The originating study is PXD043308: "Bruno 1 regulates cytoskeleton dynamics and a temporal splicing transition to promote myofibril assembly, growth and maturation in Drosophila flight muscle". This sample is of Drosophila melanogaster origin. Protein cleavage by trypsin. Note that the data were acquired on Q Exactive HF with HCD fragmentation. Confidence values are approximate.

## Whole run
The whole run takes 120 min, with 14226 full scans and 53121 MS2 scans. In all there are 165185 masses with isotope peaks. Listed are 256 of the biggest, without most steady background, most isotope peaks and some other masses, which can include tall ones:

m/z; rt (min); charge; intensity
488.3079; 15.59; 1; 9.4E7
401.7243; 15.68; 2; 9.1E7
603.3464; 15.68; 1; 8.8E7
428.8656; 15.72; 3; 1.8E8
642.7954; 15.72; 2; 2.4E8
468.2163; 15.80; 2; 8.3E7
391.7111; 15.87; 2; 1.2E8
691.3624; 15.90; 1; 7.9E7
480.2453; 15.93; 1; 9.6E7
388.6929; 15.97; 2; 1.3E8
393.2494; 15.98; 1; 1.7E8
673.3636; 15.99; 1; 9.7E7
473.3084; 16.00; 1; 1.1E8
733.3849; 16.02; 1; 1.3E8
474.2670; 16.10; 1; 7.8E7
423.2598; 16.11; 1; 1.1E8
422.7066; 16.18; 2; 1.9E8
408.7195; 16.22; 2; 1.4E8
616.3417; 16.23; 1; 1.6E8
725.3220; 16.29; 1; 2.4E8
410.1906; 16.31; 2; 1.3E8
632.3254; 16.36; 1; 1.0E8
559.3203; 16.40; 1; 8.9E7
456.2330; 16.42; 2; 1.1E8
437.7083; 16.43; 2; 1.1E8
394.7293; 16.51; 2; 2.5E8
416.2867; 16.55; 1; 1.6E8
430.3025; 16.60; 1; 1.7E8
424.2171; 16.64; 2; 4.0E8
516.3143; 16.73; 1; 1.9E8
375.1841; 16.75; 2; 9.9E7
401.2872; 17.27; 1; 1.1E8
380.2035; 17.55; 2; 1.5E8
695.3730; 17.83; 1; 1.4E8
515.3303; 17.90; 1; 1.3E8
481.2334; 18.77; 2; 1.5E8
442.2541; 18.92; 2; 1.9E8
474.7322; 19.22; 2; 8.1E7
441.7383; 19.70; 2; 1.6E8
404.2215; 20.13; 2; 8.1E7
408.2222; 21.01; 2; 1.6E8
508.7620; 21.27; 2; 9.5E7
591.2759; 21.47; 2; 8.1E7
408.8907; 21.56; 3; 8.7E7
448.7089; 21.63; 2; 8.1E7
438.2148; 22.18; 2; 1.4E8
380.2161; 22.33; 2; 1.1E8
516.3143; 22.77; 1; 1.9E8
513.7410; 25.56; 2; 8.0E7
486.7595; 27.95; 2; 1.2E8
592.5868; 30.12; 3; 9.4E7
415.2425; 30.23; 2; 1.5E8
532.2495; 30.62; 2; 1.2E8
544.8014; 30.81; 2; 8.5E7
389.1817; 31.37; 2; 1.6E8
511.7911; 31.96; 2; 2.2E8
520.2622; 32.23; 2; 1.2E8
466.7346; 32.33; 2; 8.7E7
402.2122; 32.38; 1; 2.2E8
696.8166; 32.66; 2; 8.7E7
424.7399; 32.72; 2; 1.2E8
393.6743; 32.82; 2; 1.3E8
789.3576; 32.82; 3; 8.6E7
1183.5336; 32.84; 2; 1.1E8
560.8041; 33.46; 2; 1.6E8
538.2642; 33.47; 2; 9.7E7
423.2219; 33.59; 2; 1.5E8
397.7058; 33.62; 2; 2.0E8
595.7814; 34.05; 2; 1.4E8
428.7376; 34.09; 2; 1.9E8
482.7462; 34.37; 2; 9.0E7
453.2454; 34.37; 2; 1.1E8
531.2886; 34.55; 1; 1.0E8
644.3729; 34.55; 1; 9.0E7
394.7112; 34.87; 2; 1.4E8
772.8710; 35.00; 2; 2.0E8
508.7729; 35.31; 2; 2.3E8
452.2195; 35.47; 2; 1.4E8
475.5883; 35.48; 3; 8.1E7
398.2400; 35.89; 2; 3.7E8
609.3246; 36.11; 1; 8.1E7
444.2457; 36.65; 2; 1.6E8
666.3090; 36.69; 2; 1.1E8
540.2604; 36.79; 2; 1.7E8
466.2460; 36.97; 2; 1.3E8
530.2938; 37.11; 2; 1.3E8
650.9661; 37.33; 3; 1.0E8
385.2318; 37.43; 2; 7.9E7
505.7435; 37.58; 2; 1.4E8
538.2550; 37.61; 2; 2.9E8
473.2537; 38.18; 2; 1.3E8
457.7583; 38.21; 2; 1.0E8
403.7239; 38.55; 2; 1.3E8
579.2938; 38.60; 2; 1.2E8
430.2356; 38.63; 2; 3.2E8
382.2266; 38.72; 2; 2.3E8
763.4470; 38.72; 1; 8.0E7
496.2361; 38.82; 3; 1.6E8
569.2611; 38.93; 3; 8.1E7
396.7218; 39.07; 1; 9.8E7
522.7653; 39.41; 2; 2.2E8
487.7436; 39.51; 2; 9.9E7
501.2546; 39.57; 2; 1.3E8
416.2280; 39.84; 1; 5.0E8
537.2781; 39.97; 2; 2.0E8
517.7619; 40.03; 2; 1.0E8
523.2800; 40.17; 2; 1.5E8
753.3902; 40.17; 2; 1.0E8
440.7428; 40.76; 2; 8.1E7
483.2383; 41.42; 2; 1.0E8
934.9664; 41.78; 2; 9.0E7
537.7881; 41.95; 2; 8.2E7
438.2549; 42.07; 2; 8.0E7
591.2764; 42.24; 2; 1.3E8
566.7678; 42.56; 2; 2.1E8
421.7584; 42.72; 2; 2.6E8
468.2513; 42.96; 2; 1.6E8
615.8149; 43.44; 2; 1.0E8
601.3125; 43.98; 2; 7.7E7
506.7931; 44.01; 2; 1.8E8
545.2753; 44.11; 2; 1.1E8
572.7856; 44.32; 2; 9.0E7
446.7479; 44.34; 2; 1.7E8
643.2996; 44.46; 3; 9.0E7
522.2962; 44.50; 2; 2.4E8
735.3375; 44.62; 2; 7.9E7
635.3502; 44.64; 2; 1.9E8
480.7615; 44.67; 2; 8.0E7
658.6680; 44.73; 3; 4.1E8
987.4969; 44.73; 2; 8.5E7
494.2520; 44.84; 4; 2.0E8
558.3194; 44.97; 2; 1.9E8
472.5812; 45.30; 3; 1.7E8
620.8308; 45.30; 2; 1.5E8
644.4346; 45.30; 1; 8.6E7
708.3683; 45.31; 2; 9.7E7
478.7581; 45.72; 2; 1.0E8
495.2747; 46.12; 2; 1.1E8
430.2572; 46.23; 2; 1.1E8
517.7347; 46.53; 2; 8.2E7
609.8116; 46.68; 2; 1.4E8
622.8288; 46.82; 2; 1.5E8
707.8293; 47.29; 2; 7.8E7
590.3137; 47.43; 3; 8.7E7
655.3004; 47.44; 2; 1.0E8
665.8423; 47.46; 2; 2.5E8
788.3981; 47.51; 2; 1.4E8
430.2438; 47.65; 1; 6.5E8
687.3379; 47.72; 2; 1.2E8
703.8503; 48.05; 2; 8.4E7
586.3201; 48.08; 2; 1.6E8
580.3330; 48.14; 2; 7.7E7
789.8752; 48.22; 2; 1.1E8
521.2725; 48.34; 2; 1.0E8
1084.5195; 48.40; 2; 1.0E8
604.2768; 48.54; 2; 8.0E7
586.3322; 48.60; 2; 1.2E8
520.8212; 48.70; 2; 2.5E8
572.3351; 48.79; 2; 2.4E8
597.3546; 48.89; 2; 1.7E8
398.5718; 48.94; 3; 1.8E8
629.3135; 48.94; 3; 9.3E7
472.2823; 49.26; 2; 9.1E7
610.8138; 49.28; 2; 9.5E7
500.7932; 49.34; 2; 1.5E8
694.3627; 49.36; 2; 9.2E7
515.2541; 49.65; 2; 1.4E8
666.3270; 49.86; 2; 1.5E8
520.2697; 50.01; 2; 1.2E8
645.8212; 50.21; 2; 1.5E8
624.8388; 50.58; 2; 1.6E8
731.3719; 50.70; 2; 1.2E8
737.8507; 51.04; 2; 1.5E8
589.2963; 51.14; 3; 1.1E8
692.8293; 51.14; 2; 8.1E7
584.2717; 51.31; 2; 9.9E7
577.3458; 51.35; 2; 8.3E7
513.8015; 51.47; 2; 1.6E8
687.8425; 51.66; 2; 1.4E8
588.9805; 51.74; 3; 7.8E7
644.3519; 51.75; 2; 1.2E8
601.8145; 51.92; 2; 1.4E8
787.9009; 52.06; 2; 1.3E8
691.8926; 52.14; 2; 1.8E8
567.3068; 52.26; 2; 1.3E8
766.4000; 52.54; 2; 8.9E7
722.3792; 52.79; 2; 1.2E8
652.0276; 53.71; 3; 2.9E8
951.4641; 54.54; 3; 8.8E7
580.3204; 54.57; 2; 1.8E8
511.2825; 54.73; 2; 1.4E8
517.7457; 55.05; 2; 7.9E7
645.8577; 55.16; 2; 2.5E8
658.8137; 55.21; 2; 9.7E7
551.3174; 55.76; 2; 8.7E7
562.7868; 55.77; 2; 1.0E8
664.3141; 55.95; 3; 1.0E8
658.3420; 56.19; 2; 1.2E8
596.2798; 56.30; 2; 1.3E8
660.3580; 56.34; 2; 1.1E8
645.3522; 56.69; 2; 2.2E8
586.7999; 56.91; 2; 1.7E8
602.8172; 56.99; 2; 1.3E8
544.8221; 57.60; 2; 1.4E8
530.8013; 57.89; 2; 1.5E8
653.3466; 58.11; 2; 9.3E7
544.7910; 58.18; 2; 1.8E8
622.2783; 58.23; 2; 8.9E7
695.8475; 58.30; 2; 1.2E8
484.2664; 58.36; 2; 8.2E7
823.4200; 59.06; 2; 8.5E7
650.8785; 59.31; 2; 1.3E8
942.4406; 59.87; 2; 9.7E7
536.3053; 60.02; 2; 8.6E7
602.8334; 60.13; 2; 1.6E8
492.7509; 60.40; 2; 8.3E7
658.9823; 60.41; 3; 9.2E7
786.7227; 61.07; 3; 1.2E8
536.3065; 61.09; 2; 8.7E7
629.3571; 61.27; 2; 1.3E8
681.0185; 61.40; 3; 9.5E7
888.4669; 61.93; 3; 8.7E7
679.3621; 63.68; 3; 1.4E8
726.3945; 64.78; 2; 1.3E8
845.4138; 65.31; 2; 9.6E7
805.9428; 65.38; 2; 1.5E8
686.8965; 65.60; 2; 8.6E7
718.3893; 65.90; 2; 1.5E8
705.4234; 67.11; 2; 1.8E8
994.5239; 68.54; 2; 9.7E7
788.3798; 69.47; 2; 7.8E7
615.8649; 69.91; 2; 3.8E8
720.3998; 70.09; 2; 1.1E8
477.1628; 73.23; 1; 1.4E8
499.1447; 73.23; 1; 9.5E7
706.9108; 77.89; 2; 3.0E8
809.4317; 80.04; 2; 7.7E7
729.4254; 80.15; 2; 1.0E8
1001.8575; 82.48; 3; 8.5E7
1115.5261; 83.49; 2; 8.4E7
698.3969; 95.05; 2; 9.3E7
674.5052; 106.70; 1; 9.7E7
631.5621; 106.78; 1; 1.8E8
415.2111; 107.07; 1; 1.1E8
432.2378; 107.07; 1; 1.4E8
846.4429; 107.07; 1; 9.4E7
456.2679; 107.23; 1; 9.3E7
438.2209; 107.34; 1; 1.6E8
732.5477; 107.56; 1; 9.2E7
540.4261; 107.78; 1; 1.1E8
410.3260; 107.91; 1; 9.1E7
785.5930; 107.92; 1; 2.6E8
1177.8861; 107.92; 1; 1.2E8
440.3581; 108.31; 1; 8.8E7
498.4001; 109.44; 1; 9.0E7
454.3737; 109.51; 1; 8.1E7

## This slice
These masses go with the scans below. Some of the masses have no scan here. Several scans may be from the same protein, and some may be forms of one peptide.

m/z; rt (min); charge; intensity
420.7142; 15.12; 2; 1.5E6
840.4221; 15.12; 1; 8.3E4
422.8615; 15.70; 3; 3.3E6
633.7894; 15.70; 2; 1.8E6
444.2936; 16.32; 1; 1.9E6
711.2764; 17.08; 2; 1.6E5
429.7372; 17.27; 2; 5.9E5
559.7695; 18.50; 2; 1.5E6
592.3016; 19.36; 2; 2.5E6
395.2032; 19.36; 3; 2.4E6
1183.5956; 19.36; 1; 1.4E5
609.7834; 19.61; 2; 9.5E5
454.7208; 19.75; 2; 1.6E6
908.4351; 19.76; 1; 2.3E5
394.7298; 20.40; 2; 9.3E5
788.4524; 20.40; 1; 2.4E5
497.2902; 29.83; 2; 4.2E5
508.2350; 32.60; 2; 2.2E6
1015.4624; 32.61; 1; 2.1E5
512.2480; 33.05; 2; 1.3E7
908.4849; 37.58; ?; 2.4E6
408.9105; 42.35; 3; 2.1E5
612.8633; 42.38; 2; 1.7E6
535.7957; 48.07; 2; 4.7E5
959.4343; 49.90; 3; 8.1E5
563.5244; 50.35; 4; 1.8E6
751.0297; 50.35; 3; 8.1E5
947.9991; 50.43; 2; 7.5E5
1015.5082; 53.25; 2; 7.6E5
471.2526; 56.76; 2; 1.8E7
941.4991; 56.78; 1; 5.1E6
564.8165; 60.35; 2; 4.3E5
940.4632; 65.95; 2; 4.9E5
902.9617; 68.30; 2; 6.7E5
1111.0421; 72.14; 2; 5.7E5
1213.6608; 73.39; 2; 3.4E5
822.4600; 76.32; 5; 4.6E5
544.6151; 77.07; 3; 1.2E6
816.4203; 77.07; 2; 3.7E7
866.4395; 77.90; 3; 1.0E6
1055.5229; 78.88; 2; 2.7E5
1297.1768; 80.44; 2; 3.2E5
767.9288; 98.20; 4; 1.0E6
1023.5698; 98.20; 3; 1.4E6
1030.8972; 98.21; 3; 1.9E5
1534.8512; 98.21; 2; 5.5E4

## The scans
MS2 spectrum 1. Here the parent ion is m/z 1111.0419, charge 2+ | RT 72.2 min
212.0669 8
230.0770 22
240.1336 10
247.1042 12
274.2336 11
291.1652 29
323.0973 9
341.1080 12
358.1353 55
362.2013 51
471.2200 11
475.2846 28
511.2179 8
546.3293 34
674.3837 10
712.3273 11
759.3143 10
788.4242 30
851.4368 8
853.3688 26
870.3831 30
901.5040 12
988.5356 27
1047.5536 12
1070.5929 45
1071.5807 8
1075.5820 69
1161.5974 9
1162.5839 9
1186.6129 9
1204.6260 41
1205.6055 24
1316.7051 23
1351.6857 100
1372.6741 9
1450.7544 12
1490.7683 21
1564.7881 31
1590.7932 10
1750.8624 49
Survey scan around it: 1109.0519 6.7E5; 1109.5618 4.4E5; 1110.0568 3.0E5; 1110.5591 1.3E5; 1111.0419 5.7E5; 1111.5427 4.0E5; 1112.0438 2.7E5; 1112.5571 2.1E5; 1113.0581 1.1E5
Match: DNQLGENVFESSLNQALAGSK
Confidence: high, 99%
Assigned peaks:
ion	m/z
b2-H2O	212.0669
b2	230.0770
y3	291.1652
b3-NH3	341.1080
b3	358.1353
y4	362.2013
b4	471.2200
y5	475.2846
b5-NH3	511.2179
y6	546.3293
y7	674.3837
y8	788.4242
b8-NH3	853.3688
b8	870.3831
y9	901.5040
y10	988.5356
y11	1075.5820
y12-H2O	1186.6129
y12	1204.6260
y13	1351.6857
y14	1450.7544
y15	1564.7881
y17	1750.8624

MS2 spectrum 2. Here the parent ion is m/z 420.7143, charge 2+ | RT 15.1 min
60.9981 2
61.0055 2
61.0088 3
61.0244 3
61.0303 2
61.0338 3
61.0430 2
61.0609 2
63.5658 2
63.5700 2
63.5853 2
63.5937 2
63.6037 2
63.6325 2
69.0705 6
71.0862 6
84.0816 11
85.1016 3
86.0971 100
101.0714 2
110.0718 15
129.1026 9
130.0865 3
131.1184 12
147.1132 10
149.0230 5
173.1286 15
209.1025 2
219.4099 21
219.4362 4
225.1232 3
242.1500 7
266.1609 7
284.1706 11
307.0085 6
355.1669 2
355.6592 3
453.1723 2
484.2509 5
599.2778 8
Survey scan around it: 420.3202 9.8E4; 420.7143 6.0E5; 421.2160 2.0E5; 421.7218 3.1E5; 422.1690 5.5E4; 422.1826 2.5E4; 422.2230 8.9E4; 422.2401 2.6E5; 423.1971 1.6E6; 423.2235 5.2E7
Match: IQDAEHK
Confidence: fairly high, 95%
Assigned peaks:
ion	m/z
imm. K-NH3	84.0816
imm. L/I	86.0971
imm. Q	101.0714
imm. H	110.0718
y1-H2O	129.1026
y1-NH3	130.0865
y1	147.1132
b2-NH3	225.1232
b2	242.1500
y2-H2O	266.1609
y2	284.1706
y6-H2O 2+	355.1669
y6-NH3 2+	355.6592
int DAEH	453.1723
y4	484.2509
y5	599.2778

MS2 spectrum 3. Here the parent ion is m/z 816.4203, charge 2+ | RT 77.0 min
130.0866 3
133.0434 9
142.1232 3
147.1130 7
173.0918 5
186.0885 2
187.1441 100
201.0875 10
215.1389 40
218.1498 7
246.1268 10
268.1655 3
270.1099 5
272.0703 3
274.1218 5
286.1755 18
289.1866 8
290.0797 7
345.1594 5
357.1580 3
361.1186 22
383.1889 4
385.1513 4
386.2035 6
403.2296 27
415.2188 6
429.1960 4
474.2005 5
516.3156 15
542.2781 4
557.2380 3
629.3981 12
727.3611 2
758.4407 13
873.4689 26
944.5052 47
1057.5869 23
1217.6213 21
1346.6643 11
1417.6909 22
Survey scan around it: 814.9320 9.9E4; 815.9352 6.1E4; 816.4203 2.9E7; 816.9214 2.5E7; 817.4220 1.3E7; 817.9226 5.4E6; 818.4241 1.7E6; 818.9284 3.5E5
Match: TIAEC[Carbamidomethyl]LADELINAAK
Confidence: high, 99%
Assigned peaks:
ion	m/z
y1-NH3	130.0866
imm. C(cam)	133.0434
y1	147.1130
int AE-CO	173.0918
int NA	186.0885
a2	187.1441
int AE	201.0875
b2	215.1389
y2	218.1498
int C[Carbamidomethyl]L-CO	246.1268
b3-H2O	268.1655
int EC[Carbamidomethyl]-H2O	272.0703
int C[Carbamidomethyl]L	274.1218
b3	286.1755
y3	289.1866
int EC[Carbamidomethyl]	290.0797
int C[Carbamidomethyl]LA	345.1594
int AEC[Carbamidomethyl]	361.1186
y4-NH3	386.2035
y4	403.2296
b4	415.2188
int LADE	429.1960
int IAEC[Carbamidomethyl]	474.2005
y5	516.3156
b5-H2O	557.2380
y6	629.3981
y7	758.4407
y8	873.4689
y9	944.5052
y10	1057.5869
y11	1217.6213
y12	1346.6643
y13	1417.6909

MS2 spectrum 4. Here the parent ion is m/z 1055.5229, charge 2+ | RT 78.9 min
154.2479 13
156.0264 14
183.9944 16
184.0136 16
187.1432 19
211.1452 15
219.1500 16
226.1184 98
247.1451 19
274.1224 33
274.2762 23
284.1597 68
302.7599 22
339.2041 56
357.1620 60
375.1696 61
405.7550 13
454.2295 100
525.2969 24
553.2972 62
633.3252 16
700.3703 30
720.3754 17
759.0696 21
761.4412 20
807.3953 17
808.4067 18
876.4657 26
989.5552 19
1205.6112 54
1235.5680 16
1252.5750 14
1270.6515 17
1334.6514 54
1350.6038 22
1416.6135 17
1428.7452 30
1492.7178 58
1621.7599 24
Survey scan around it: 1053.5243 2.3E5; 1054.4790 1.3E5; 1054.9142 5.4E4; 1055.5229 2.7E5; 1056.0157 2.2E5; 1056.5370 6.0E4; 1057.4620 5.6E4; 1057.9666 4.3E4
Match: IC[Carbamidomethyl]TIEGTESEIDAALAM[Oxidation]IR isolated at M+1
Confidence: fairly high, 90%
Assigned peaks:
ion	m/z
b2	274.1224
b3-H2O	357.1620
b3	375.1696
y7	761.4412
y8	876.4657
y9	989.5552
y11	1205.6112
y12	1334.6514
y14	1492.7178
y15	1621.7599

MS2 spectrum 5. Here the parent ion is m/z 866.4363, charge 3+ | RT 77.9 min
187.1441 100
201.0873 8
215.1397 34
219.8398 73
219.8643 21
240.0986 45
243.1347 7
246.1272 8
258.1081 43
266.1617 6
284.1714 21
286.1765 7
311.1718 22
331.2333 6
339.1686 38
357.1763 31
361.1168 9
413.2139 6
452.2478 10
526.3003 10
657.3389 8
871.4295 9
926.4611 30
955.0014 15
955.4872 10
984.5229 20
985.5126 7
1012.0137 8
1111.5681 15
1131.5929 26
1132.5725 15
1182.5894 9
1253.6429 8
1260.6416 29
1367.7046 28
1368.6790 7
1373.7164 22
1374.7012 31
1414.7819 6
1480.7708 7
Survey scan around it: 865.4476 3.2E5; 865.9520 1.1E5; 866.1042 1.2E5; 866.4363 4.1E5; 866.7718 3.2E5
Match: TIAEC[Carbamidomethyl]LADELINAAK[Carboxymethyl]GSSNSYAIK
Confidence: very low, 35%
Assigned peaks:
ion	m/z
a2	187.1441
b2	215.1397
b3	286.1765
y3	331.2333
int AEC[Carbamidomethyl]	361.1168
y9	926.4611
y18 2+	955.4872
y13	1368.6790

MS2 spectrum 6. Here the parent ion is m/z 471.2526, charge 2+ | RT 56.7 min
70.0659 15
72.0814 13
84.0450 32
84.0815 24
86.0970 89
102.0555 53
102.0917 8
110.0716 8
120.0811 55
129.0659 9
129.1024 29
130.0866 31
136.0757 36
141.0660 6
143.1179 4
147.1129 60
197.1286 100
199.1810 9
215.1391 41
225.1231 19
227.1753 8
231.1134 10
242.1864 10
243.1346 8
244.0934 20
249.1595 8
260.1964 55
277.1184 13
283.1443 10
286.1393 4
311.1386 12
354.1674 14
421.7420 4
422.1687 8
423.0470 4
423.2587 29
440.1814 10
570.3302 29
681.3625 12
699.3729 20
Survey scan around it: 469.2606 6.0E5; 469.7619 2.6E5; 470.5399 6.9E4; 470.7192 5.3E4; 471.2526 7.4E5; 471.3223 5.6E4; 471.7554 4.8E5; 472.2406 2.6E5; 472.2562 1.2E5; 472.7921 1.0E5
Match: ELEFYLK
Confidence: high, 99%
Assigned peaks:
ion	m/z
imm. E-H2O	84.0450
imm. K-NH3	84.0815
imm. L/I	86.0970
a1	102.0555
imm. F	120.0811
y1-H2O	129.1024
y1-NH3	130.0866
imm. Y	136.0757
y1	147.1129
a2	215.1391
b2-H2O	225.1231
y2-H2O	242.1864
b2	243.1346
y2	260.1964
int EF	277.1184
int FY-CO	283.1443
int FY	311.1386
b3-H2O	354.1674
int EFY-H2O	422.1687
y3	423.2587
int EFY	440.1814
y4	570.3302
y5-H2O	681.3625
y5	699.3729

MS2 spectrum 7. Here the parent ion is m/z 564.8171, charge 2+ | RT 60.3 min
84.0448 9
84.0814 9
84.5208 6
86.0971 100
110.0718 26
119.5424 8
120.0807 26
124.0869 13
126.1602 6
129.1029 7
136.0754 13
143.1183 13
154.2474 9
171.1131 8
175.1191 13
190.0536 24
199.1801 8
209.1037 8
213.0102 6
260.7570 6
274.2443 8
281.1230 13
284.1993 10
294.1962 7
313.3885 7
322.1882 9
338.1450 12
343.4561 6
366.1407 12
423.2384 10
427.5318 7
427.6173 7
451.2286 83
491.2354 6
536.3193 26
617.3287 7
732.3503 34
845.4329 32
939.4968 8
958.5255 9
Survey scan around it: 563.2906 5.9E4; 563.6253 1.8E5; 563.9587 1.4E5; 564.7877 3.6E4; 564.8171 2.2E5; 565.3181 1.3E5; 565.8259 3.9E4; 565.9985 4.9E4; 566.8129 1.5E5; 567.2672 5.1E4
Match: GLLLDEALER
Confidence: high, 99%
Assigned peaks:
ion	m/z
imm. E-H2O	84.0448
imm. L/I	86.0971
a2	143.1183
b2	171.1131
y1	175.1191
b3	284.1993
y5	617.3287
y6	732.3503
y7	845.4329
y8	958.5255

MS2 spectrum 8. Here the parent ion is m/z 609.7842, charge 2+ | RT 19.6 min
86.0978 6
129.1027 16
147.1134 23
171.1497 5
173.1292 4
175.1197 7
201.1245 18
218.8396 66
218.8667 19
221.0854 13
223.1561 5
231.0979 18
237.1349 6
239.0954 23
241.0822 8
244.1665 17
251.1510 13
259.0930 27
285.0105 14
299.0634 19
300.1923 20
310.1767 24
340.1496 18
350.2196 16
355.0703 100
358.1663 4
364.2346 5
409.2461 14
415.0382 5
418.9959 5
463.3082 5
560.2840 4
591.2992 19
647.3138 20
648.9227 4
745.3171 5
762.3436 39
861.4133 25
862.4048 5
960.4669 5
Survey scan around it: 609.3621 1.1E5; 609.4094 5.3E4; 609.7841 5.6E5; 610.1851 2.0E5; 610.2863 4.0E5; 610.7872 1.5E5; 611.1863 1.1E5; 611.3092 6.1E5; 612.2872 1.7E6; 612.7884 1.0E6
Match: EEVVDSNGNQK
Confidence: high, 99%
Assigned peaks:
ion	m/z
y1-H2O	129.1027
y1	147.1134
a2	231.0979
b2-H2O	241.0822
b2	259.0930
b3-H2O	340.1496
b3	358.1663
y5	560.2840
y6	647.3138
y7-NH3	745.3171
y7	762.3436
y8	861.4133
y9	960.4669

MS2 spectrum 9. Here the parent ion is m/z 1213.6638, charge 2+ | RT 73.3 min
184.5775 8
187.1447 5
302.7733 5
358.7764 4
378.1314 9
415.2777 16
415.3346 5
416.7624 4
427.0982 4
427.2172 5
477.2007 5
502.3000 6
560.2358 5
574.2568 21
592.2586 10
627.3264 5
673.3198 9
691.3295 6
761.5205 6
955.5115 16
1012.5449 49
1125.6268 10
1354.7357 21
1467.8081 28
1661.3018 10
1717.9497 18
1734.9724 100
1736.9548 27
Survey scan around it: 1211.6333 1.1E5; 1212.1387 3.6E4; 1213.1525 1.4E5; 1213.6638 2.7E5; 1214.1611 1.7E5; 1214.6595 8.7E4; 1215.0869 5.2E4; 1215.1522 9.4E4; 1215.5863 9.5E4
Match: TITEM[Oxidation]VPGILTQLGPQDINQLK isolated at M+1
Confidence: fairly high, 90%
Assigned peaks:
ion	m/z
a2	187.1447
int TEM[Oxidation]	378.1314
b4-H2O	427.2172
int TEM[Oxidation]V	477.2007
y4	502.3000
b5-H2O	574.2568
b5	592.2586
b6-H2O	673.3198
b6	691.3295
y8	955.5115
y9	1012.5449
y10	1125.6268
y12	1354.7357
y13	1467.8081
y16-NH3	1717.9497
y16	1734.9724

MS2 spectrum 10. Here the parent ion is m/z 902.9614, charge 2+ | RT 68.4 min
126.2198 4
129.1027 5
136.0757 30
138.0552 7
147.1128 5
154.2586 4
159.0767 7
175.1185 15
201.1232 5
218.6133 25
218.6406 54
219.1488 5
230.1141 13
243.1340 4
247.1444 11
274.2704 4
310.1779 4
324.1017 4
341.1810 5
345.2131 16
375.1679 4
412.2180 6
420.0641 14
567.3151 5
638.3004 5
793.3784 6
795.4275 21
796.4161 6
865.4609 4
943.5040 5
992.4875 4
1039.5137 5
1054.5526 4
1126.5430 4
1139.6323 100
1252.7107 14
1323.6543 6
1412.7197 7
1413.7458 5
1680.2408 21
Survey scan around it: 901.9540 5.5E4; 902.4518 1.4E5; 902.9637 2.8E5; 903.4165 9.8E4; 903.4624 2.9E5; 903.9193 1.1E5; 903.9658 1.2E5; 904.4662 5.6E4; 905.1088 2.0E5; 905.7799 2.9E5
Match: TGAYC[Carbamidomethyl]IPVLEQIDPTK
Confidence: high, 99%
Assigned peaks:
ion	m/z
y1-H2O	129.1027
imm. Y	136.0757
y1	147.1128
b2	159.0767
b3	230.1141
int LE	243.1340
int YC[Carbamidomethyl]	324.1017
y3	345.2131
b4-H2O	375.1679
int PVLEQ	567.3151
y8	943.5040
y10	1139.6323
y11	1252.7107

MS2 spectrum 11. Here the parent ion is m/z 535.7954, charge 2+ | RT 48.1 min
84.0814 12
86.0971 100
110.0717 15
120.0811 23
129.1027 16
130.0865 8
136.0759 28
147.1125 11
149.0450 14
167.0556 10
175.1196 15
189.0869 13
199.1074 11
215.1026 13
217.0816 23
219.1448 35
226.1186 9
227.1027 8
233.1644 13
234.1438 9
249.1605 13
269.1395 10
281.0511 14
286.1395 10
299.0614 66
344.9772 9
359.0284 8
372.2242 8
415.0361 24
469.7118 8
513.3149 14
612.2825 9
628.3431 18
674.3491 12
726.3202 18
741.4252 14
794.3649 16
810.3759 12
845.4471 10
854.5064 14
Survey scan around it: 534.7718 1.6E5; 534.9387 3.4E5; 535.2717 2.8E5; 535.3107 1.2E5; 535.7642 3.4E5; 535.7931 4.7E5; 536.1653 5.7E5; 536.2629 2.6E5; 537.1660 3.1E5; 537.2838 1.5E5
Match: SELLDQPLR
Confidence: high, 99%
Assigned peaks:
ion	m/z
imm. L/I	86.0971
y1	175.1196
a2	189.0869
b2	217.0816
y4	513.3149
y5	628.3431
y6	741.4252
y7	854.5064

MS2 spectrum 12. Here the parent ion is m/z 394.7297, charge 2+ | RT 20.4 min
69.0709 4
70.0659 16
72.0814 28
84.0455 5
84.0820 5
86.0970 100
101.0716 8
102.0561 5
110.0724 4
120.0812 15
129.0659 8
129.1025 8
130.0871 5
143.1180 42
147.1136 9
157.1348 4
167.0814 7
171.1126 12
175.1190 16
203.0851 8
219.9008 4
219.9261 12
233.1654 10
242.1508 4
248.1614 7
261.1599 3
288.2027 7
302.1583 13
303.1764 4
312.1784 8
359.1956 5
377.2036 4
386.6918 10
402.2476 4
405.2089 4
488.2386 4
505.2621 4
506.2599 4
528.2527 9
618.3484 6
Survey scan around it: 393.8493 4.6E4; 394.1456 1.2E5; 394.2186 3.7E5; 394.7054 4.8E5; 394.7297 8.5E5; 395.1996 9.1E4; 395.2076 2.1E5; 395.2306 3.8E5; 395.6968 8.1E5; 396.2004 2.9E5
Match: AVIQETK
Confidence: fairly high, 90%
Runners-up: GIIQTEK (very low, 10%)
Assigned peaks under the best match:
ion	m/z
imm. V	72.0814
imm. E-H2O	84.0455
imm. K-NH3	84.0820
imm. L/I	86.0970
imm. Q	101.0716
imm. E	102.0561
y1-H2O	129.1025
y1-NH3	130.0871
a2	143.1180
y1	147.1136
b2	171.1126
int IQ	242.1508
y2	248.1614
y3-H2O	359.1956
y3	377.2036
y4-NH3	488.2386
y4	505.2621
y5	618.3484

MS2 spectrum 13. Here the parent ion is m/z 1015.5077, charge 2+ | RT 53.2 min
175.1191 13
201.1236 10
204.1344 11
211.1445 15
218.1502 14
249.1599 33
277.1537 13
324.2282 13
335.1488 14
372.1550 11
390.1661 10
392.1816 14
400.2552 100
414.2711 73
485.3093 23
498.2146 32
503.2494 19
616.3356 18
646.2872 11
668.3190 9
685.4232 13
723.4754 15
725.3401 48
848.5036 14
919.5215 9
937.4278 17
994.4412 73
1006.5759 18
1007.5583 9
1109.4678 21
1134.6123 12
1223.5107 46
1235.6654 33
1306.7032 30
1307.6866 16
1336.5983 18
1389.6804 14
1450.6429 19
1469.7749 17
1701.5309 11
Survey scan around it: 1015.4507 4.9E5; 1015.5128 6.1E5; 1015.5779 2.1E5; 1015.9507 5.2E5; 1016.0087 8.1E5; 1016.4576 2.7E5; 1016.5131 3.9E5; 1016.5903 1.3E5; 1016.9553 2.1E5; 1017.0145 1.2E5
Match: VTSDGTYATQSAYSLAPVAK
Confidence: high, 99%
Assigned peaks:
ion	m/z
b2	201.1236
y2	218.1502
y4	414.2711
y5	485.3093
y7	685.4232
y9	919.5215
y11	1134.6123
y12	1235.6654
y13	1306.7032
y14	1469.7749

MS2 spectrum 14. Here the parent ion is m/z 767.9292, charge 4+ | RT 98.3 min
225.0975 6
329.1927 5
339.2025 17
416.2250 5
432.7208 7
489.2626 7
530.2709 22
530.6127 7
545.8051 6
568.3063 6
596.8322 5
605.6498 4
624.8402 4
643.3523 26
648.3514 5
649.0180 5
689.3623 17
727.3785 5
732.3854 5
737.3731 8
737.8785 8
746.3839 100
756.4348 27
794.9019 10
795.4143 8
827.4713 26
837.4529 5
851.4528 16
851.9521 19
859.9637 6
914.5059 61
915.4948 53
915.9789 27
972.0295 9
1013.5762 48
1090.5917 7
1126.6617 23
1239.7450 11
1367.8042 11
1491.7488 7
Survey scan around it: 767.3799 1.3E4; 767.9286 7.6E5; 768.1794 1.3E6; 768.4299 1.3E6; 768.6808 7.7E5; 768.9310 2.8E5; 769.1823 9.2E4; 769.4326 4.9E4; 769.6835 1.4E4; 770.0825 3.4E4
Match: HSFEIIHLLTGENPLQILVSAIINSGPR
Confidence: high, 99%
Assigned peaks:
ion	m/z
b2	225.0975
y3	329.1927
int PLQ	339.2025
y4	416.2250
b7 2+	432.7208
b8 2+	489.2626
y5	530.2709
b9 2+	545.8051
b11 2+	624.8402
y6	643.3523
b17 3+	648.3514
b12 2+	689.3623
b6	727.3785
b13-H2O 2+	737.3731
b13-NH3 2+	737.8785
b13 2+	746.3839
y7	756.4348
b14 2+	794.9019
y8	827.4713
b15 2+	851.4528
b15 2+ M+1	851.9521
y9	914.5059
b16 2+	915.4948
b17 2+	972.0295
y10	1013.5762
b9	1090.5917
y11	1126.6617
y12	1239.7450
y13	1367.8042
b13	1491.7488

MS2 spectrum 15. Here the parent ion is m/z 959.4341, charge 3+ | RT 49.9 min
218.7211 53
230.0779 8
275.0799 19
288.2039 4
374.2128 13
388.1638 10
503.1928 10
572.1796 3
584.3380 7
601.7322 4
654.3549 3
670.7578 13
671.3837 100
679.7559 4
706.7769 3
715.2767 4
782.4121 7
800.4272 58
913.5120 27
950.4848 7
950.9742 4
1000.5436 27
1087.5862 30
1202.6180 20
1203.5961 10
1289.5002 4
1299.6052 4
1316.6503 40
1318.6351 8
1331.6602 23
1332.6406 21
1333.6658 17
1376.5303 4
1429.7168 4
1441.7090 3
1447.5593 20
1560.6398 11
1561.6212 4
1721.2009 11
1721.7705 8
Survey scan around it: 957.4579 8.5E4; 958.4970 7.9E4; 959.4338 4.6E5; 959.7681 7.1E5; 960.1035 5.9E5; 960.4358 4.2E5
Match: NC[Carbamidomethyl]LDKPDDEDSSAINDSSIEPTVQAR
Confidence: high, 99%
Assigned peaks:
ion	m/z
int ND	230.0779
b2	275.0799
y3	374.2128
b3	388.1638
b4	503.1928
b10 2+	601.7322
y6-NH3	654.3549
y6	671.3837
b12-H2O 2+	679.7559
b13-H2O 2+	715.2767
y7-H2O	782.4121
y7	800.4272
y8	913.5120
y9	1000.5436
y10	1087.5862
y11	1202.6180
b11	1289.5002
y12-NH3	1299.6052
y12	1316.6503
b12	1376.5303
y13	1429.7168
b13	1447.5593
b14	1560.6398

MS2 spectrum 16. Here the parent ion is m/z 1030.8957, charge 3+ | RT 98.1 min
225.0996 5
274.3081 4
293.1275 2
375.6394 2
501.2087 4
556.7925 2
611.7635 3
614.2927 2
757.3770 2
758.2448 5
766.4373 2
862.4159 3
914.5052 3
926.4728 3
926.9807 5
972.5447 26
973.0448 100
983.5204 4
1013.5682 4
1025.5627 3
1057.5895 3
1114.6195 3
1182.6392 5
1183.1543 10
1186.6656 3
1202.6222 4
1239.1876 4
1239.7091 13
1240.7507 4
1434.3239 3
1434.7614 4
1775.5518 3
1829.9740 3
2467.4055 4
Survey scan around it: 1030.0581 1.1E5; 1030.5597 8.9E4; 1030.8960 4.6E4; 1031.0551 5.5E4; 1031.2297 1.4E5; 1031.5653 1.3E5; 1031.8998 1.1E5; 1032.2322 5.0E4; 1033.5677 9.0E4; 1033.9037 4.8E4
Match: HSFEIIHLLTGENPLQILVSAIINSGPR + a sodium ion in place of a proton (+21.982 Da) (site open)
Confidence: low, 40%
Assigned peaks:
ion	m/z
b2	225.0996
b4	501.2087
b5	614.2927
b13 2+	757.3770
y9	914.5052
b16 2+	926.4728
b16 2+ M+1	926.9807
y10	1013.5682
y20 2+	1057.5895
y22 2+	1182.6392
y23 2+	1239.1876

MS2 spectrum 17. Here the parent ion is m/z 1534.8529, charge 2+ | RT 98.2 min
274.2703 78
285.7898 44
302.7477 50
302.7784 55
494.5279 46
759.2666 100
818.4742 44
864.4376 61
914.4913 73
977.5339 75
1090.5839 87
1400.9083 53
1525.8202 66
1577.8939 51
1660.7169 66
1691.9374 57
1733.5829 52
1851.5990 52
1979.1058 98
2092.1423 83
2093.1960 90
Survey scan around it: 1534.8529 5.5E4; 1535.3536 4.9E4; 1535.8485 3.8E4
Match: HSFEIIHLLTGENPLQILVSAIINSGPR
Confidence: low, 60%
Assigned peaks:
ion	m/z
b7	864.4376
y9	914.4913
b8	977.5339
b9	1090.5839
precursor-H2O 2+	1525.8202
y16	1691.9374
y19	1979.1058
y20	2092.1423

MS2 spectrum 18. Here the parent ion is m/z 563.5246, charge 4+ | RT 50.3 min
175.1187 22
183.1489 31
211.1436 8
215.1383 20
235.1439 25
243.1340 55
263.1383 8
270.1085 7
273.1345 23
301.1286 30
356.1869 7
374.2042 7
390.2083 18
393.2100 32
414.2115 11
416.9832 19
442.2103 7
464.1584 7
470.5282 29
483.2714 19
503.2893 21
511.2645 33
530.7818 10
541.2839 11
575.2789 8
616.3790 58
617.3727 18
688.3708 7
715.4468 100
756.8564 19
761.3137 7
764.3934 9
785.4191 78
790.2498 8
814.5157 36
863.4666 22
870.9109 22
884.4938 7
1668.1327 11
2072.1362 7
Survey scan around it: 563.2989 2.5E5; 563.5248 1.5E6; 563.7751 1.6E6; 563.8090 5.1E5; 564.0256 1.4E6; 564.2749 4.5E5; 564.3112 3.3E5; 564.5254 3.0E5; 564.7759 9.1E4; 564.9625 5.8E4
Match: PIYHPMNDC[Carbamidomethyl]GDHVVLINTR
Confidence: high, 99%
Assigned peaks:
ion	m/z
y1	175.1187
a2	183.1489
b2	211.1436
int YH-CO	273.1345
int YH	301.1286
b3	374.2042
y3	390.2083
int IYH	414.2115
a4	483.2714
y4	503.2893
b4	511.2645
y5	616.3790
y6	715.4468
y13 2+	756.8564
y7	814.5157
y15 2+	870.9109

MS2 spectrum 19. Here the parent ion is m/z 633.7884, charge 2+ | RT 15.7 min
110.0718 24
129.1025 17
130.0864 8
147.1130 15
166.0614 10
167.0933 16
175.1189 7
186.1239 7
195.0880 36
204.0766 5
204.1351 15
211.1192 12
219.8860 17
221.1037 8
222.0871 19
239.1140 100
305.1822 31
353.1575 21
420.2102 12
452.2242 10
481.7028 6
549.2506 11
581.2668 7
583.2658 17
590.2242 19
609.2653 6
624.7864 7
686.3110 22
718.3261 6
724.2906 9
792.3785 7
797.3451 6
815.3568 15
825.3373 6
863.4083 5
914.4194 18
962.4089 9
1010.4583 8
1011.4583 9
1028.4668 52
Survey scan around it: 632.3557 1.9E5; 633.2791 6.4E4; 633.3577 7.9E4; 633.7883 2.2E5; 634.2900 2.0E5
Match: THNVEHEDTGK
Confidence: high, 99%
Assigned peaks:
ion	m/z
imm. H	110.0718
y1-H2O	129.1025
y1-NH3	130.0864
y1	147.1130
y2-H2O	186.1239
y2	204.1351
a2	211.1192
b2-H2O	221.1037
b2	239.1140
y3	305.1822
b3	353.1575
y4	420.2102
b4	452.2242
b8 2+	481.7028
y5	549.2506
b5	581.2668
y10 2+	583.2658
precursor-H2O 2+	624.7864
y6	686.3110
b6	718.3261
y7-H2O	797.3451
y7	815.3568
y8	914.4194
b8	962.4089
y9-H2O	1010.4583
y9-H2O M+1	1011.4583
y9	1028.4668

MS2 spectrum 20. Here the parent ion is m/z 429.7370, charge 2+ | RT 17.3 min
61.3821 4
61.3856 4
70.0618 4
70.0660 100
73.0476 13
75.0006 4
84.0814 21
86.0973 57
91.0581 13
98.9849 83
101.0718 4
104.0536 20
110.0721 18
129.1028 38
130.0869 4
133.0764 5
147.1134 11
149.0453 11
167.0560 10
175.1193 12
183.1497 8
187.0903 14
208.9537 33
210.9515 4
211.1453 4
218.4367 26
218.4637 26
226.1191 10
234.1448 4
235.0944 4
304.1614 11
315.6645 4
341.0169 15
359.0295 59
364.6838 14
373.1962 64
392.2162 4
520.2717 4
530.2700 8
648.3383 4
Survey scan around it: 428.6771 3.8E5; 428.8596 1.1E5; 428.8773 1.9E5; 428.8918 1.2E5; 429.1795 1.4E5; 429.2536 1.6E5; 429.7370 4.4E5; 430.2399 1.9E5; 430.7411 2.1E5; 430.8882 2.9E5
Match: LPQQSASK
Confidence: high, 99%
Assigned peaks:
ion	m/z
imm. P	70.0660
imm. K-NH3	84.0814
imm. L/I	86.0973
imm. Q	101.0718
y1-H2O	129.1028
y1-NH3	130.0869
y1	147.1134
a2	183.1497
b2	211.1453
y2	234.1448
y6-H2O 2+	315.6645
y7-NH3 2+	364.6838
y7 2+	373.1962
y4	392.2162
y5	520.2717
y6	648.3383

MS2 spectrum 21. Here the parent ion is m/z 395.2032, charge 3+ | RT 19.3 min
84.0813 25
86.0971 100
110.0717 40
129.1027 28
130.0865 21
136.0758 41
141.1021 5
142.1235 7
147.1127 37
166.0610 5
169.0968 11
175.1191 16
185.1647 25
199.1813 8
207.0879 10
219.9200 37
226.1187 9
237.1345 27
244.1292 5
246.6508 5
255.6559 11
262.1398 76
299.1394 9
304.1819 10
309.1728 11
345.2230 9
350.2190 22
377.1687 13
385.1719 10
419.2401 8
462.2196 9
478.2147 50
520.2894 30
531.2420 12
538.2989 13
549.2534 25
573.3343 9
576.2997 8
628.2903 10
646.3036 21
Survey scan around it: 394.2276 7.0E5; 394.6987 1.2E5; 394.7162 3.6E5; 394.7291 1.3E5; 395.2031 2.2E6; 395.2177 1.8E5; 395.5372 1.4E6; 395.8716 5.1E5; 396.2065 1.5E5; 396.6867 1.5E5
Match: IVHSTPATDDK
Confidence: high, 99%
Assigned peaks:
ion	m/z
imm. K-NH3	84.0813
imm. L/I	86.0971
imm. H	110.0717
y1-H2O	129.1027
y1-NH3	130.0865
int PA-CO	141.1021
y1	147.1127
int PA	169.0968
a2	185.1647
int VH	237.1345
y2-H2O	244.1292
y2	262.1398
b6-H2O 2+	309.1728
b3	350.2190
y3	377.1687
int PATD	385.1719
b4-H2O	419.2401
y4	478.2147
b5-H2O	520.2894
y5-H2O	531.2420
b5	538.2989
y5	549.2534
y6-H2O	628.2903
y6	646.3036

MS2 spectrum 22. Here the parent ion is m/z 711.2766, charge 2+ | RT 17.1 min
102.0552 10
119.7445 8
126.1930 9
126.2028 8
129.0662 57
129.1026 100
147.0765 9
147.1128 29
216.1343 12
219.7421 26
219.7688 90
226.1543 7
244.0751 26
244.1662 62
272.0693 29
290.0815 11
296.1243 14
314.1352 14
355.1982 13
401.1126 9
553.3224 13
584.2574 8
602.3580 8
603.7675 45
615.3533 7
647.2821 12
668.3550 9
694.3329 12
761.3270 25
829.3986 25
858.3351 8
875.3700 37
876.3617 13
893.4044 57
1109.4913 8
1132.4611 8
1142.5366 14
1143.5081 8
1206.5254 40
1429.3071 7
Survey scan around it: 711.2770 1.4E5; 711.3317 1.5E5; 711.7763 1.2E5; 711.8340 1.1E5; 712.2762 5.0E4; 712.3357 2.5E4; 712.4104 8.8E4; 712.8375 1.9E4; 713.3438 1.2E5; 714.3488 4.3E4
Match: EC[Carbamidomethyl]EQNNNC[Carbamidomethyl]EPK
Confidence: high, 99%
Assigned peaks:
ion	m/z
a1	102.0552
y1-H2O	129.1026
y1	147.1128
y2-H2O	226.1543
y2	244.1662
b2-H2O	272.0693
b2	290.0815
y3-H2O	355.1982
b3-H2O	401.1126
y5	647.2821
y6	761.3270
y7-NH3	858.3351
y7	875.3700

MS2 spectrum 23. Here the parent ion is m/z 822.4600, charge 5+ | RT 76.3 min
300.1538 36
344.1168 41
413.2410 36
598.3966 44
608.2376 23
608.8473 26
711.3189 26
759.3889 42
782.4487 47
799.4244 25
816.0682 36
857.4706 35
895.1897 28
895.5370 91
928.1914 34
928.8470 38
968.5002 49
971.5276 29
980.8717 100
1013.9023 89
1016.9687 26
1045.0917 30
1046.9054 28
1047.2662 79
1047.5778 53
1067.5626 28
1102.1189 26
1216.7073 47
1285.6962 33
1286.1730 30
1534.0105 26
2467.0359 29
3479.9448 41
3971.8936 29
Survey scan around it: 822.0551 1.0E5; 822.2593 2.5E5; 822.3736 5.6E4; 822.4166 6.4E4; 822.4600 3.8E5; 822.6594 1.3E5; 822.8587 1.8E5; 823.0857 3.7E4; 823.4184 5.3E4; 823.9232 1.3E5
Match: LIEGINNDVVVSAVLSGSHIFIQHPLHPSHPSLPLLQK isolated at M+2
Confidence: fairly high, 90%
Assigned peaks:
ion	m/z
int IEG	300.1538
int NND	344.1168
b4	413.2410
y5	598.3966
y11 2+	608.8473
y14 2+	782.4487
y23 3+	857.4706
y25 3+	928.1914
b9	968.5002
y27 3+	980.8717
y28 3+	1013.9023
y18 2+	1045.0917
y29 3+	1046.9054
b10	1067.5626
y11	1216.7073
y23 2+	1285.6962

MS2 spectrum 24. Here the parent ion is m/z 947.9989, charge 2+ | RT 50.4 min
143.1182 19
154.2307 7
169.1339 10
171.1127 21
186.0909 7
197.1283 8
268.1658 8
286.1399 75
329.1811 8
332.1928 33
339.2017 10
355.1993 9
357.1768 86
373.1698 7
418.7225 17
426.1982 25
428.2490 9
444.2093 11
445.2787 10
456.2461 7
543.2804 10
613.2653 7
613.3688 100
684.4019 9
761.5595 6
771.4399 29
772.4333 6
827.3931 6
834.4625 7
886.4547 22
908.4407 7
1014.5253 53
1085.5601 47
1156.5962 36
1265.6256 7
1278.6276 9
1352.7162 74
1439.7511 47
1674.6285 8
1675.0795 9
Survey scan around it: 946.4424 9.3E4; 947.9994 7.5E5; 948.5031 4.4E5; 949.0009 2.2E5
Match: AVDAVSPVAAGADSAPAIGQK
Confidence: high, 99%
Assigned peaks:
ion	m/z
a2	143.1182
int PV-CO	169.1339
b2	171.1127
int PV	197.1283
int PVA	268.1658
b3	286.1399
a4	329.1811
y3	332.1928
int PVAA	339.2017
int AVSP	355.1993
b4	357.1768
int DAVS	373.1698
y4-NH3	428.2490
y4	445.2787
b5	456.2461
b6	543.2804
y6	613.3688
y7	684.4019
y8	771.4399
y9	886.4547
y11	1014.5253
y12	1085.5601
y13	1156.5962
y15	1352.7162
y16	1439.7511

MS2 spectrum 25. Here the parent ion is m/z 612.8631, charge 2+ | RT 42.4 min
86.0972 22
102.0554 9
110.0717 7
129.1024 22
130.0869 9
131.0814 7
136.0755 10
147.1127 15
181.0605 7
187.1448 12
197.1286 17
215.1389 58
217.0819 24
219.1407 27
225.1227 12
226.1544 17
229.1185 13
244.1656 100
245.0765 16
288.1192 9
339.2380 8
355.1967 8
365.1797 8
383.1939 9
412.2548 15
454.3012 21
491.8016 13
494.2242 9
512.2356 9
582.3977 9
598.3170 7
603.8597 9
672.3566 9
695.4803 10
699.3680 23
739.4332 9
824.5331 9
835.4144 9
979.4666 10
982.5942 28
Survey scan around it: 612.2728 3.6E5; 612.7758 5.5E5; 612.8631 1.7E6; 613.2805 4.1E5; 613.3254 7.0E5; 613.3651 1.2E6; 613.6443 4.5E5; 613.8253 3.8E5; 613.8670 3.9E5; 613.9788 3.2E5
Match: ELGTEIKPIPK
Confidence: high, 99%
Assigned peaks:
ion	m/z
imm. L/I	86.0972
a1	102.0554
y1-H2O	129.1024
y1-NH3	130.0869
y1	147.1127
a2	215.1389
b2-H2O	225.1227
y2-H2O	226.1544
y2	244.1656
int GTE	288.1192
y3-H2O	339.2380
b4-H2O	383.1939
y4	454.3012
y9 2+	491.8016
b5-H2O	512.2356
y5	582.3977
precursor-H2O 2+	603.8597
y6	695.4803
y9	982.5942

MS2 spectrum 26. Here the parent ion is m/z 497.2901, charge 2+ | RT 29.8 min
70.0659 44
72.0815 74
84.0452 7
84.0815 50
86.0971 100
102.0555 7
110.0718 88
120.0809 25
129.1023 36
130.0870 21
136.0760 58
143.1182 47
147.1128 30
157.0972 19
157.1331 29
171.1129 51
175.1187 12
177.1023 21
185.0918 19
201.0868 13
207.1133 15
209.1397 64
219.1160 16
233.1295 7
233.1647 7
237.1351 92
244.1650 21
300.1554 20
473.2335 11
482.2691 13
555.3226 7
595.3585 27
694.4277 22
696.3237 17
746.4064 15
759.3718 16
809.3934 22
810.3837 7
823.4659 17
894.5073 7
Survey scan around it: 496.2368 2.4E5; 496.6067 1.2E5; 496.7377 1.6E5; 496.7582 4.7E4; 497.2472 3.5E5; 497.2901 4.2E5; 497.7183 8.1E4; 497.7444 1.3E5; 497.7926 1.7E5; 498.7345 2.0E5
Match: VAEVITHPK
Confidence: high, 99%
Assigned peaks:
ion	m/z
imm. P	70.0659
imm. V	72.0815
imm. E-H2O	84.0452
imm. K-NH3	84.0815
imm. L/I	86.0971
imm. E	102.0555
imm. H	110.0718
y1-H2O	129.1023
y1-NH3	130.0870
a2	143.1182
y1	147.1128
b2	171.1129
int AE	201.0868
y4-NH3 2+	233.1295
y2	244.1650
b3	300.1554
y4	482.2691
y5	595.3585
y6	694.4277
y7	823.4659
y8	894.5073

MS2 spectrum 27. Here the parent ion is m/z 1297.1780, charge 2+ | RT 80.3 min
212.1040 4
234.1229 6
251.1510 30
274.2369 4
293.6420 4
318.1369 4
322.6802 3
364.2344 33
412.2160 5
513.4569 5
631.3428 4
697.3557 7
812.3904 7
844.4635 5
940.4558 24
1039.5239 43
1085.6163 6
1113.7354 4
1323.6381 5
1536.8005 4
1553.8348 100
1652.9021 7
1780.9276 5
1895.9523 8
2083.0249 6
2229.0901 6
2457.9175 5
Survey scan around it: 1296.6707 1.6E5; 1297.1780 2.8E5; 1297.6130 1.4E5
Match: LHLFADDQVPEEILQNVTNQIR isolated at M+1
Confidence: fairly high, 90%
Assigned peaks:
ion	m/z
b2	251.1510
b3	364.2344
y5	631.3428
b6	697.3557
b7	812.3904
y7	844.4635
b8	940.4558
b9	1039.5239
y9	1085.6163
y13-NH3	1536.8005
y13	1553.8348
y14	1652.9021
y15	1780.9276
y16	1895.9523
y19	2229.0901

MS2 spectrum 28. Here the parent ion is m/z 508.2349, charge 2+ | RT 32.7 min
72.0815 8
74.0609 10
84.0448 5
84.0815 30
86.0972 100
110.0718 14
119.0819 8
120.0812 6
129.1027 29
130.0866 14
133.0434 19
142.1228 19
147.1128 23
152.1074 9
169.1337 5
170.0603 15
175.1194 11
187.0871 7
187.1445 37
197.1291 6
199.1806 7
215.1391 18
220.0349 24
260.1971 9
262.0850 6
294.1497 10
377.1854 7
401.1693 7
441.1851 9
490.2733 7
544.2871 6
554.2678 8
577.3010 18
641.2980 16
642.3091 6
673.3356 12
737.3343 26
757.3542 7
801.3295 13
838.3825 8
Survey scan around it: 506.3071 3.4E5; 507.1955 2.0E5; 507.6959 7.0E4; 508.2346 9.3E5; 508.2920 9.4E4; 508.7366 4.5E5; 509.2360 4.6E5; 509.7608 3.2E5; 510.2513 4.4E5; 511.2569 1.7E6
Match: LTC[Carbamidomethyl]SLM[Oxidation]M[Oxidation]K
Confidence: high, 99%
Assigned peaks:
ion	m/z
imm. T	74.0609
imm. K-NH3	84.0815
imm. L/I	86.0972
y1-H2O	129.1027
y1-NH3	130.0866
imm. C(cam)	133.0434
y1	147.1128
a2	187.1445
b2-H2O	197.1291
b2	215.1391
int TC[Carbamidomethyl]	262.0850
y2	294.1497
y3-CH4SO	377.1854
y6 2+	401.1693
y3	441.1851
y4-CH4SO	490.2733
y4	554.2678
y5-CH4SO	577.3010
y5	641.2980
y6-CH4SO	737.3343
y6	801.3295
y7-CH4SO	838.3825

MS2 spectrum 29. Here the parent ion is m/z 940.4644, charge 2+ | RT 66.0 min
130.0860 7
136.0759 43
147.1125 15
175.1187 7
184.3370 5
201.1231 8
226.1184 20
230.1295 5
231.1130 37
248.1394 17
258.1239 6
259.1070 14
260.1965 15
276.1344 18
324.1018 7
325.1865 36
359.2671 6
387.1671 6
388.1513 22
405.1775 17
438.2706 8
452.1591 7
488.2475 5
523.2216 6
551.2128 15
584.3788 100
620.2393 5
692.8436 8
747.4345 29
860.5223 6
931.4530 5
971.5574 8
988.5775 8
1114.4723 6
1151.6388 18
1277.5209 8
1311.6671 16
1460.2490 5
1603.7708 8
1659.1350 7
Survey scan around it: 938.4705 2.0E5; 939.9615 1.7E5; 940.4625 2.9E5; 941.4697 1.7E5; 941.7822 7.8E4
Match: QFEYC[Carbamidomethyl]YQLYPQVLK isolated at M+1
Confidence: high, 99%
Assigned peaks:
ion	m/z
y1-NH3	130.0860
imm. Y	136.0759
y1	147.1125
int PQ	226.1184
a2	248.1394
b2-H2O	258.1239
b2-NH3	259.1070
y2	260.1965
b2	276.1344
int YC[Carbamidomethyl]	324.1018
int PQV	325.1865
y3	359.2671
b3-H2O	387.1671
b3-NH3	388.1513
b3	405.1775
int PQVL	438.2706
int C[Carbamidomethyl]YQ	452.1591
int YPQV	488.2475
b4-NH3	551.2128
y5	584.3788
y6	747.4345
y7	860.5223
precursor-NH3 2+	931.4530
y8-NH3	971.5574
y8	988.5775
b8-H2O	1114.4723
y9	1151.6388
b9-H2O	1277.5209
y10	1311.6671
y12	1603.7708

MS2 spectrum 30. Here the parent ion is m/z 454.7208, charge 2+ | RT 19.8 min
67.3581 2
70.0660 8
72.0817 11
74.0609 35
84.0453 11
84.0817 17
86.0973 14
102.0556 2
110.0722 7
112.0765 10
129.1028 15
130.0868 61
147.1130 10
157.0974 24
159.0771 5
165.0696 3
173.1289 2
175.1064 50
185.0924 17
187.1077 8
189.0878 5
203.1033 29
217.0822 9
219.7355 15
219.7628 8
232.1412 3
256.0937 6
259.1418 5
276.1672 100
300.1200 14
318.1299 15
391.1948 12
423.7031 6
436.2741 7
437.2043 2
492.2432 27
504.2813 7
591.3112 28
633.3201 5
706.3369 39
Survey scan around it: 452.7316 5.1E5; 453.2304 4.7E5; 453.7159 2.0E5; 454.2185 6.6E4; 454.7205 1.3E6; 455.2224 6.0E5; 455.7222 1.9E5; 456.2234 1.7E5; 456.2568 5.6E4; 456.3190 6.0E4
Match: TTDVTDTR
Confidence: high, 99%
Assigned peaks:
ion	m/z
imm. V	72.0817
a1	74.0609
a2	175.1064
b2-H2O	185.0924
int TD-CO	189.0878
b2	203.1033
int TD	217.0822
y2-NH3	259.1418
y2	276.1672
b3-H2O	300.1200
b3	318.1299
y3	391.1948
y4	492.2432
y5	591.3112
y6	706.3369

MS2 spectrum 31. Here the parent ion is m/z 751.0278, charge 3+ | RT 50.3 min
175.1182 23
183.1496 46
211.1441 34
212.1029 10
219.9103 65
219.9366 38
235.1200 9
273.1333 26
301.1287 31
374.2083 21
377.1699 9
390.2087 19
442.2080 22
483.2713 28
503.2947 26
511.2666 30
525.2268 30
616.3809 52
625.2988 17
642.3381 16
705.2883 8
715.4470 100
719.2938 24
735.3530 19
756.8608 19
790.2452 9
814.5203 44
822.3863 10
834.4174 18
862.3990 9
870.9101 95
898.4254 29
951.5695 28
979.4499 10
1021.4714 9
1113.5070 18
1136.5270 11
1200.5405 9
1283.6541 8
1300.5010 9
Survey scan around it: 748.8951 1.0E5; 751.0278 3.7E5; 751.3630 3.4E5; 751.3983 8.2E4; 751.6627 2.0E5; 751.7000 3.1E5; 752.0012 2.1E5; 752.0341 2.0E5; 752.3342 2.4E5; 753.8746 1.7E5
The same neutral mass as scan 18, at another charge and at about the same time. Recurring here: scan 18's y1, y3, y4, y5, y6, y7, y13 2+ and y15 2+.
Match: PIYHPMNDC[Carbamidomethyl]GDHVVLINTR
Confidence: high, 99%
Assigned peaks:
ion	m/z
y1	175.1182
a2	183.1496
b2	211.1441
int HP	235.1200
int YH-CO	273.1333
int YH	301.1287
b3	374.2083
y3	390.2087
a4	483.2713
y4	503.2947
b4	511.2666
y5	616.3809
y11 2+	642.3381
y6	715.4470
b12 2+	719.2938
y13 2+	756.8608
y7	814.5203
y14 2+	822.3863
y15-NH3 2+	862.3990
y15 2+	870.9101
y8	951.5695
b17-H2O 2+	979.4499
y11	1283.6541
b11	1300.5010

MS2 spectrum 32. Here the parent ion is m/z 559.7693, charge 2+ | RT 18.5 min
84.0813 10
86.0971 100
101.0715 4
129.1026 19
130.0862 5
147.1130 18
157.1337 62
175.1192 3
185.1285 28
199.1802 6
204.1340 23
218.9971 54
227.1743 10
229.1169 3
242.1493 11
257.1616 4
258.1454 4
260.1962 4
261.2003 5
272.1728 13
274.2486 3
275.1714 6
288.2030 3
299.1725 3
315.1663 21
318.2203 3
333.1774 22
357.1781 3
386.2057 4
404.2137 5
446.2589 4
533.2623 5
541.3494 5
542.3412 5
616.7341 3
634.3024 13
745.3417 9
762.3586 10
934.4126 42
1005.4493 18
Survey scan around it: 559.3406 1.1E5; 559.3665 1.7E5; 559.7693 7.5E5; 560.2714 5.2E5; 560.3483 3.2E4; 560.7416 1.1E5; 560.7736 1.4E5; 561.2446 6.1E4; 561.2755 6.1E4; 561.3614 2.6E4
Match: LAGDQTEEQK
Confidence: high, 99%
Assigned peaks:
ion	m/z
imm. K-NH3	84.0813
imm. L/I	86.0971
imm. Q	101.0715
y1-H2O	129.1026
y1-NH3	130.0862
y1	147.1130
a2	157.1337
b2	185.1285
b3	242.1493
y2-H2O	257.1616
y2-NH3	258.1454
y2	275.1714
b4	357.1781
y3-H2O	386.2057
y3	404.2137
y4	533.2623
y5	634.3024
y6-NH3	745.3417
y6	762.3586
y8	934.4126
y9	1005.4493

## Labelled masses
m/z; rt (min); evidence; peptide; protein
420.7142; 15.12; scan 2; IQDAEHK; spoon
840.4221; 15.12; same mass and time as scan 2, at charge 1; IQDAEHK; spoon
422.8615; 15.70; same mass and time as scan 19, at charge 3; THNVEHEDTGK; betaCOP
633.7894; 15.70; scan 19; THNVEHEDTGK; betaCOP
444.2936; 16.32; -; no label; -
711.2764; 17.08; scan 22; EC[Carbamidomethyl]EQNNNC[Carbamidomethyl]EPK; spoon
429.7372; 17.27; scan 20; LPQQSASK; spoon
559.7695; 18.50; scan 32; LAGDQTEEQK; betaCOP
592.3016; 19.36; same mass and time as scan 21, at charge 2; IVHSTPATDDK; bic
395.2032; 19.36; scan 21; IVHSTPATDDK; bic
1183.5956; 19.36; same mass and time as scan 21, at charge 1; IVHSTPATDDK; bic
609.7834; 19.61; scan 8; EEVVDSNGNQK; spoon
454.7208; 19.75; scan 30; TTDVTDTR; me31B
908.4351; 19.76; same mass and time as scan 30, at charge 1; TTDVTDTR; me31B
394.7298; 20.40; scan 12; AVIQETK; Amun
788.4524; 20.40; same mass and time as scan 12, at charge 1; AVIQETK; Amun
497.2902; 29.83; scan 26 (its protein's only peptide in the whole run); VAEVITHPK; tpr (rests on one peptide)
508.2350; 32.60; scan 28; LTC[Carbamidomethyl]SLM[Oxidation]M[Oxidation]K; RpS5a
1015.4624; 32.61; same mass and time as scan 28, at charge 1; LTC[Carbamidomethyl]SLM[Oxidation]M[Oxidation]K; RpS5a
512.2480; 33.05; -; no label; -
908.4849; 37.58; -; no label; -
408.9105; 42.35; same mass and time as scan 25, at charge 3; ELGTEIKPIPK; me31B
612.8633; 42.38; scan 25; ELGTEIKPIPK; me31B
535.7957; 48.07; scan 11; SELLDQPLR; Pfas
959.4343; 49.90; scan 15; NC[Carbamidomethyl]LDKPDDEDSSAINDSSIEPTVQAR; spoon
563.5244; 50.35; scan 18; PIYHPMNDC[Carbamidomethyl]GDHVVLINTR; mRpL13
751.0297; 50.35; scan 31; PIYHPMNDC[Carbamidomethyl]GDHVVLINTR; mRpL13
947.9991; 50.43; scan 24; AVDAVSPVAAGADSAPAIGQK; Amun
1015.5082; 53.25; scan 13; VTSDGTYATQSAYSLAPVAK; betaCOP
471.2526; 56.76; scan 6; ELEFYLK; RpS8
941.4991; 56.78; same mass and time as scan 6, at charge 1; ELEFYLK; RpS8
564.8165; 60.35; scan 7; GLLLDEALER; Pfas
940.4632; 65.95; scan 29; QFEYC[Carbamidomethyl]YQLYPQVLK isolated at M+1; Amun
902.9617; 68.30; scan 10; TGAYC[Carbamidomethyl]IPVLEQIDPTK; me31B
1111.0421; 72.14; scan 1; DNQLGENVFESSLNQALAGSK; betaCOP
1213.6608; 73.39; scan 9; TITEM[Oxidation]VPGILTQLGPQDINQLK isolated at M+1; bic
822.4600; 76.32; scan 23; LIEGINNDVVVSAVLSGSHIFIQHPLHPSHPSLPLLQK isolated at M+2; spoon
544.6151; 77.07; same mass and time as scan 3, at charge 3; TIAEC[Carbamidomethyl]LADELINAAK; RpS5a
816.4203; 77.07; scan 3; TIAEC[Carbamidomethyl]LADELINAAK; RpS5a
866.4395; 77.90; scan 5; TIAEC[Carbamidomethyl]LADELINAAK[Carboxymethyl]GSSNSYAIK (only a guess); RpS5a, if the peptide is right
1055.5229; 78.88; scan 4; IC[Carbamidomethyl]TIEGTESEIDAALAM[Oxidation]IR isolated at M+1; spoon
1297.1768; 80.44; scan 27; LHLFADDQVPEEILQNVTNQIR isolated at M+1; mRpL13
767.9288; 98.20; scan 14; HSFEIIHLLTGENPLQILVSAIINSGPR; RpS5a
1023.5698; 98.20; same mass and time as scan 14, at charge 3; HSFEIIHLLTGENPLQILVSAIINSGPR; RpS5a
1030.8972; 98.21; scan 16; HSFEIIHLLTGENPLQILVSAIINSGPR and a sodium ion in place of a proton (+21.982 Da), position not fixed by the fragments (only a guess); RpS5a, if the peptide is right
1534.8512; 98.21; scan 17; HSFEIIHLLTGENPLQILVSAIINSGPR (uncertain); RpS5a, if the peptide is right

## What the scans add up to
- Scans 1, 13, 19 and 32: 4 peptides of Coatomer subunit beta (betaCOP, P45437). These scans cover residues 365-375, 492-501, 528-547 and 692-712 of its 964 residues.
- Scans 2, 4, 8, 15, 20, 22 and 23: 7 peptides of RE73736p (spoon, Q7KVW1). These scans cover residues 52-77, 88-95, 158-164, 230-240, 264-274, 356-374 and 413-450 of its 607 residues.
- Scans 3, 14 and 28: 3 peptides of Small ribosomal subunit protein uS7A (RpS5a, Q24186). These scans cover residues 96-103, 119-146 and 192-206 of its 228 residues. Scans 5, 16 and 17 may belong here too.
- Scans 7 and 11: 2 peptides of Phosphoribosylformylglycinamidine synthase (Pfas, P35421). These scans cover residues 666-675 and 1020-1028 of its 1354 residues.
- Scans 9 and 21: 2 peptides of Transcription factor BTF3 (bic, Q9U9Q7). These scans cover residues 27-37 and 93-114 of its 169 residues.
- Scans 10, 25 and 30: 3 peptides of ATP-dependent RNA helicase me31b (me31B, P23128). These scans cover residues 49-56, 109-124 and 413-423 of its 459 residues.
- Scans 12, 24 and 29: 3 peptides of Amun, isoform A (Amun, Q9VYV4). These scans cover residues 18-31, 101-107 and 497-517 of its 550 residues.
- Scans 18, 27 and 31: 2 peptides of Large ribosomal subunit protein uL13m (mRpL13, Q9VJ38). These scans cover residues 44-62 and 124-145 of its 178 residues.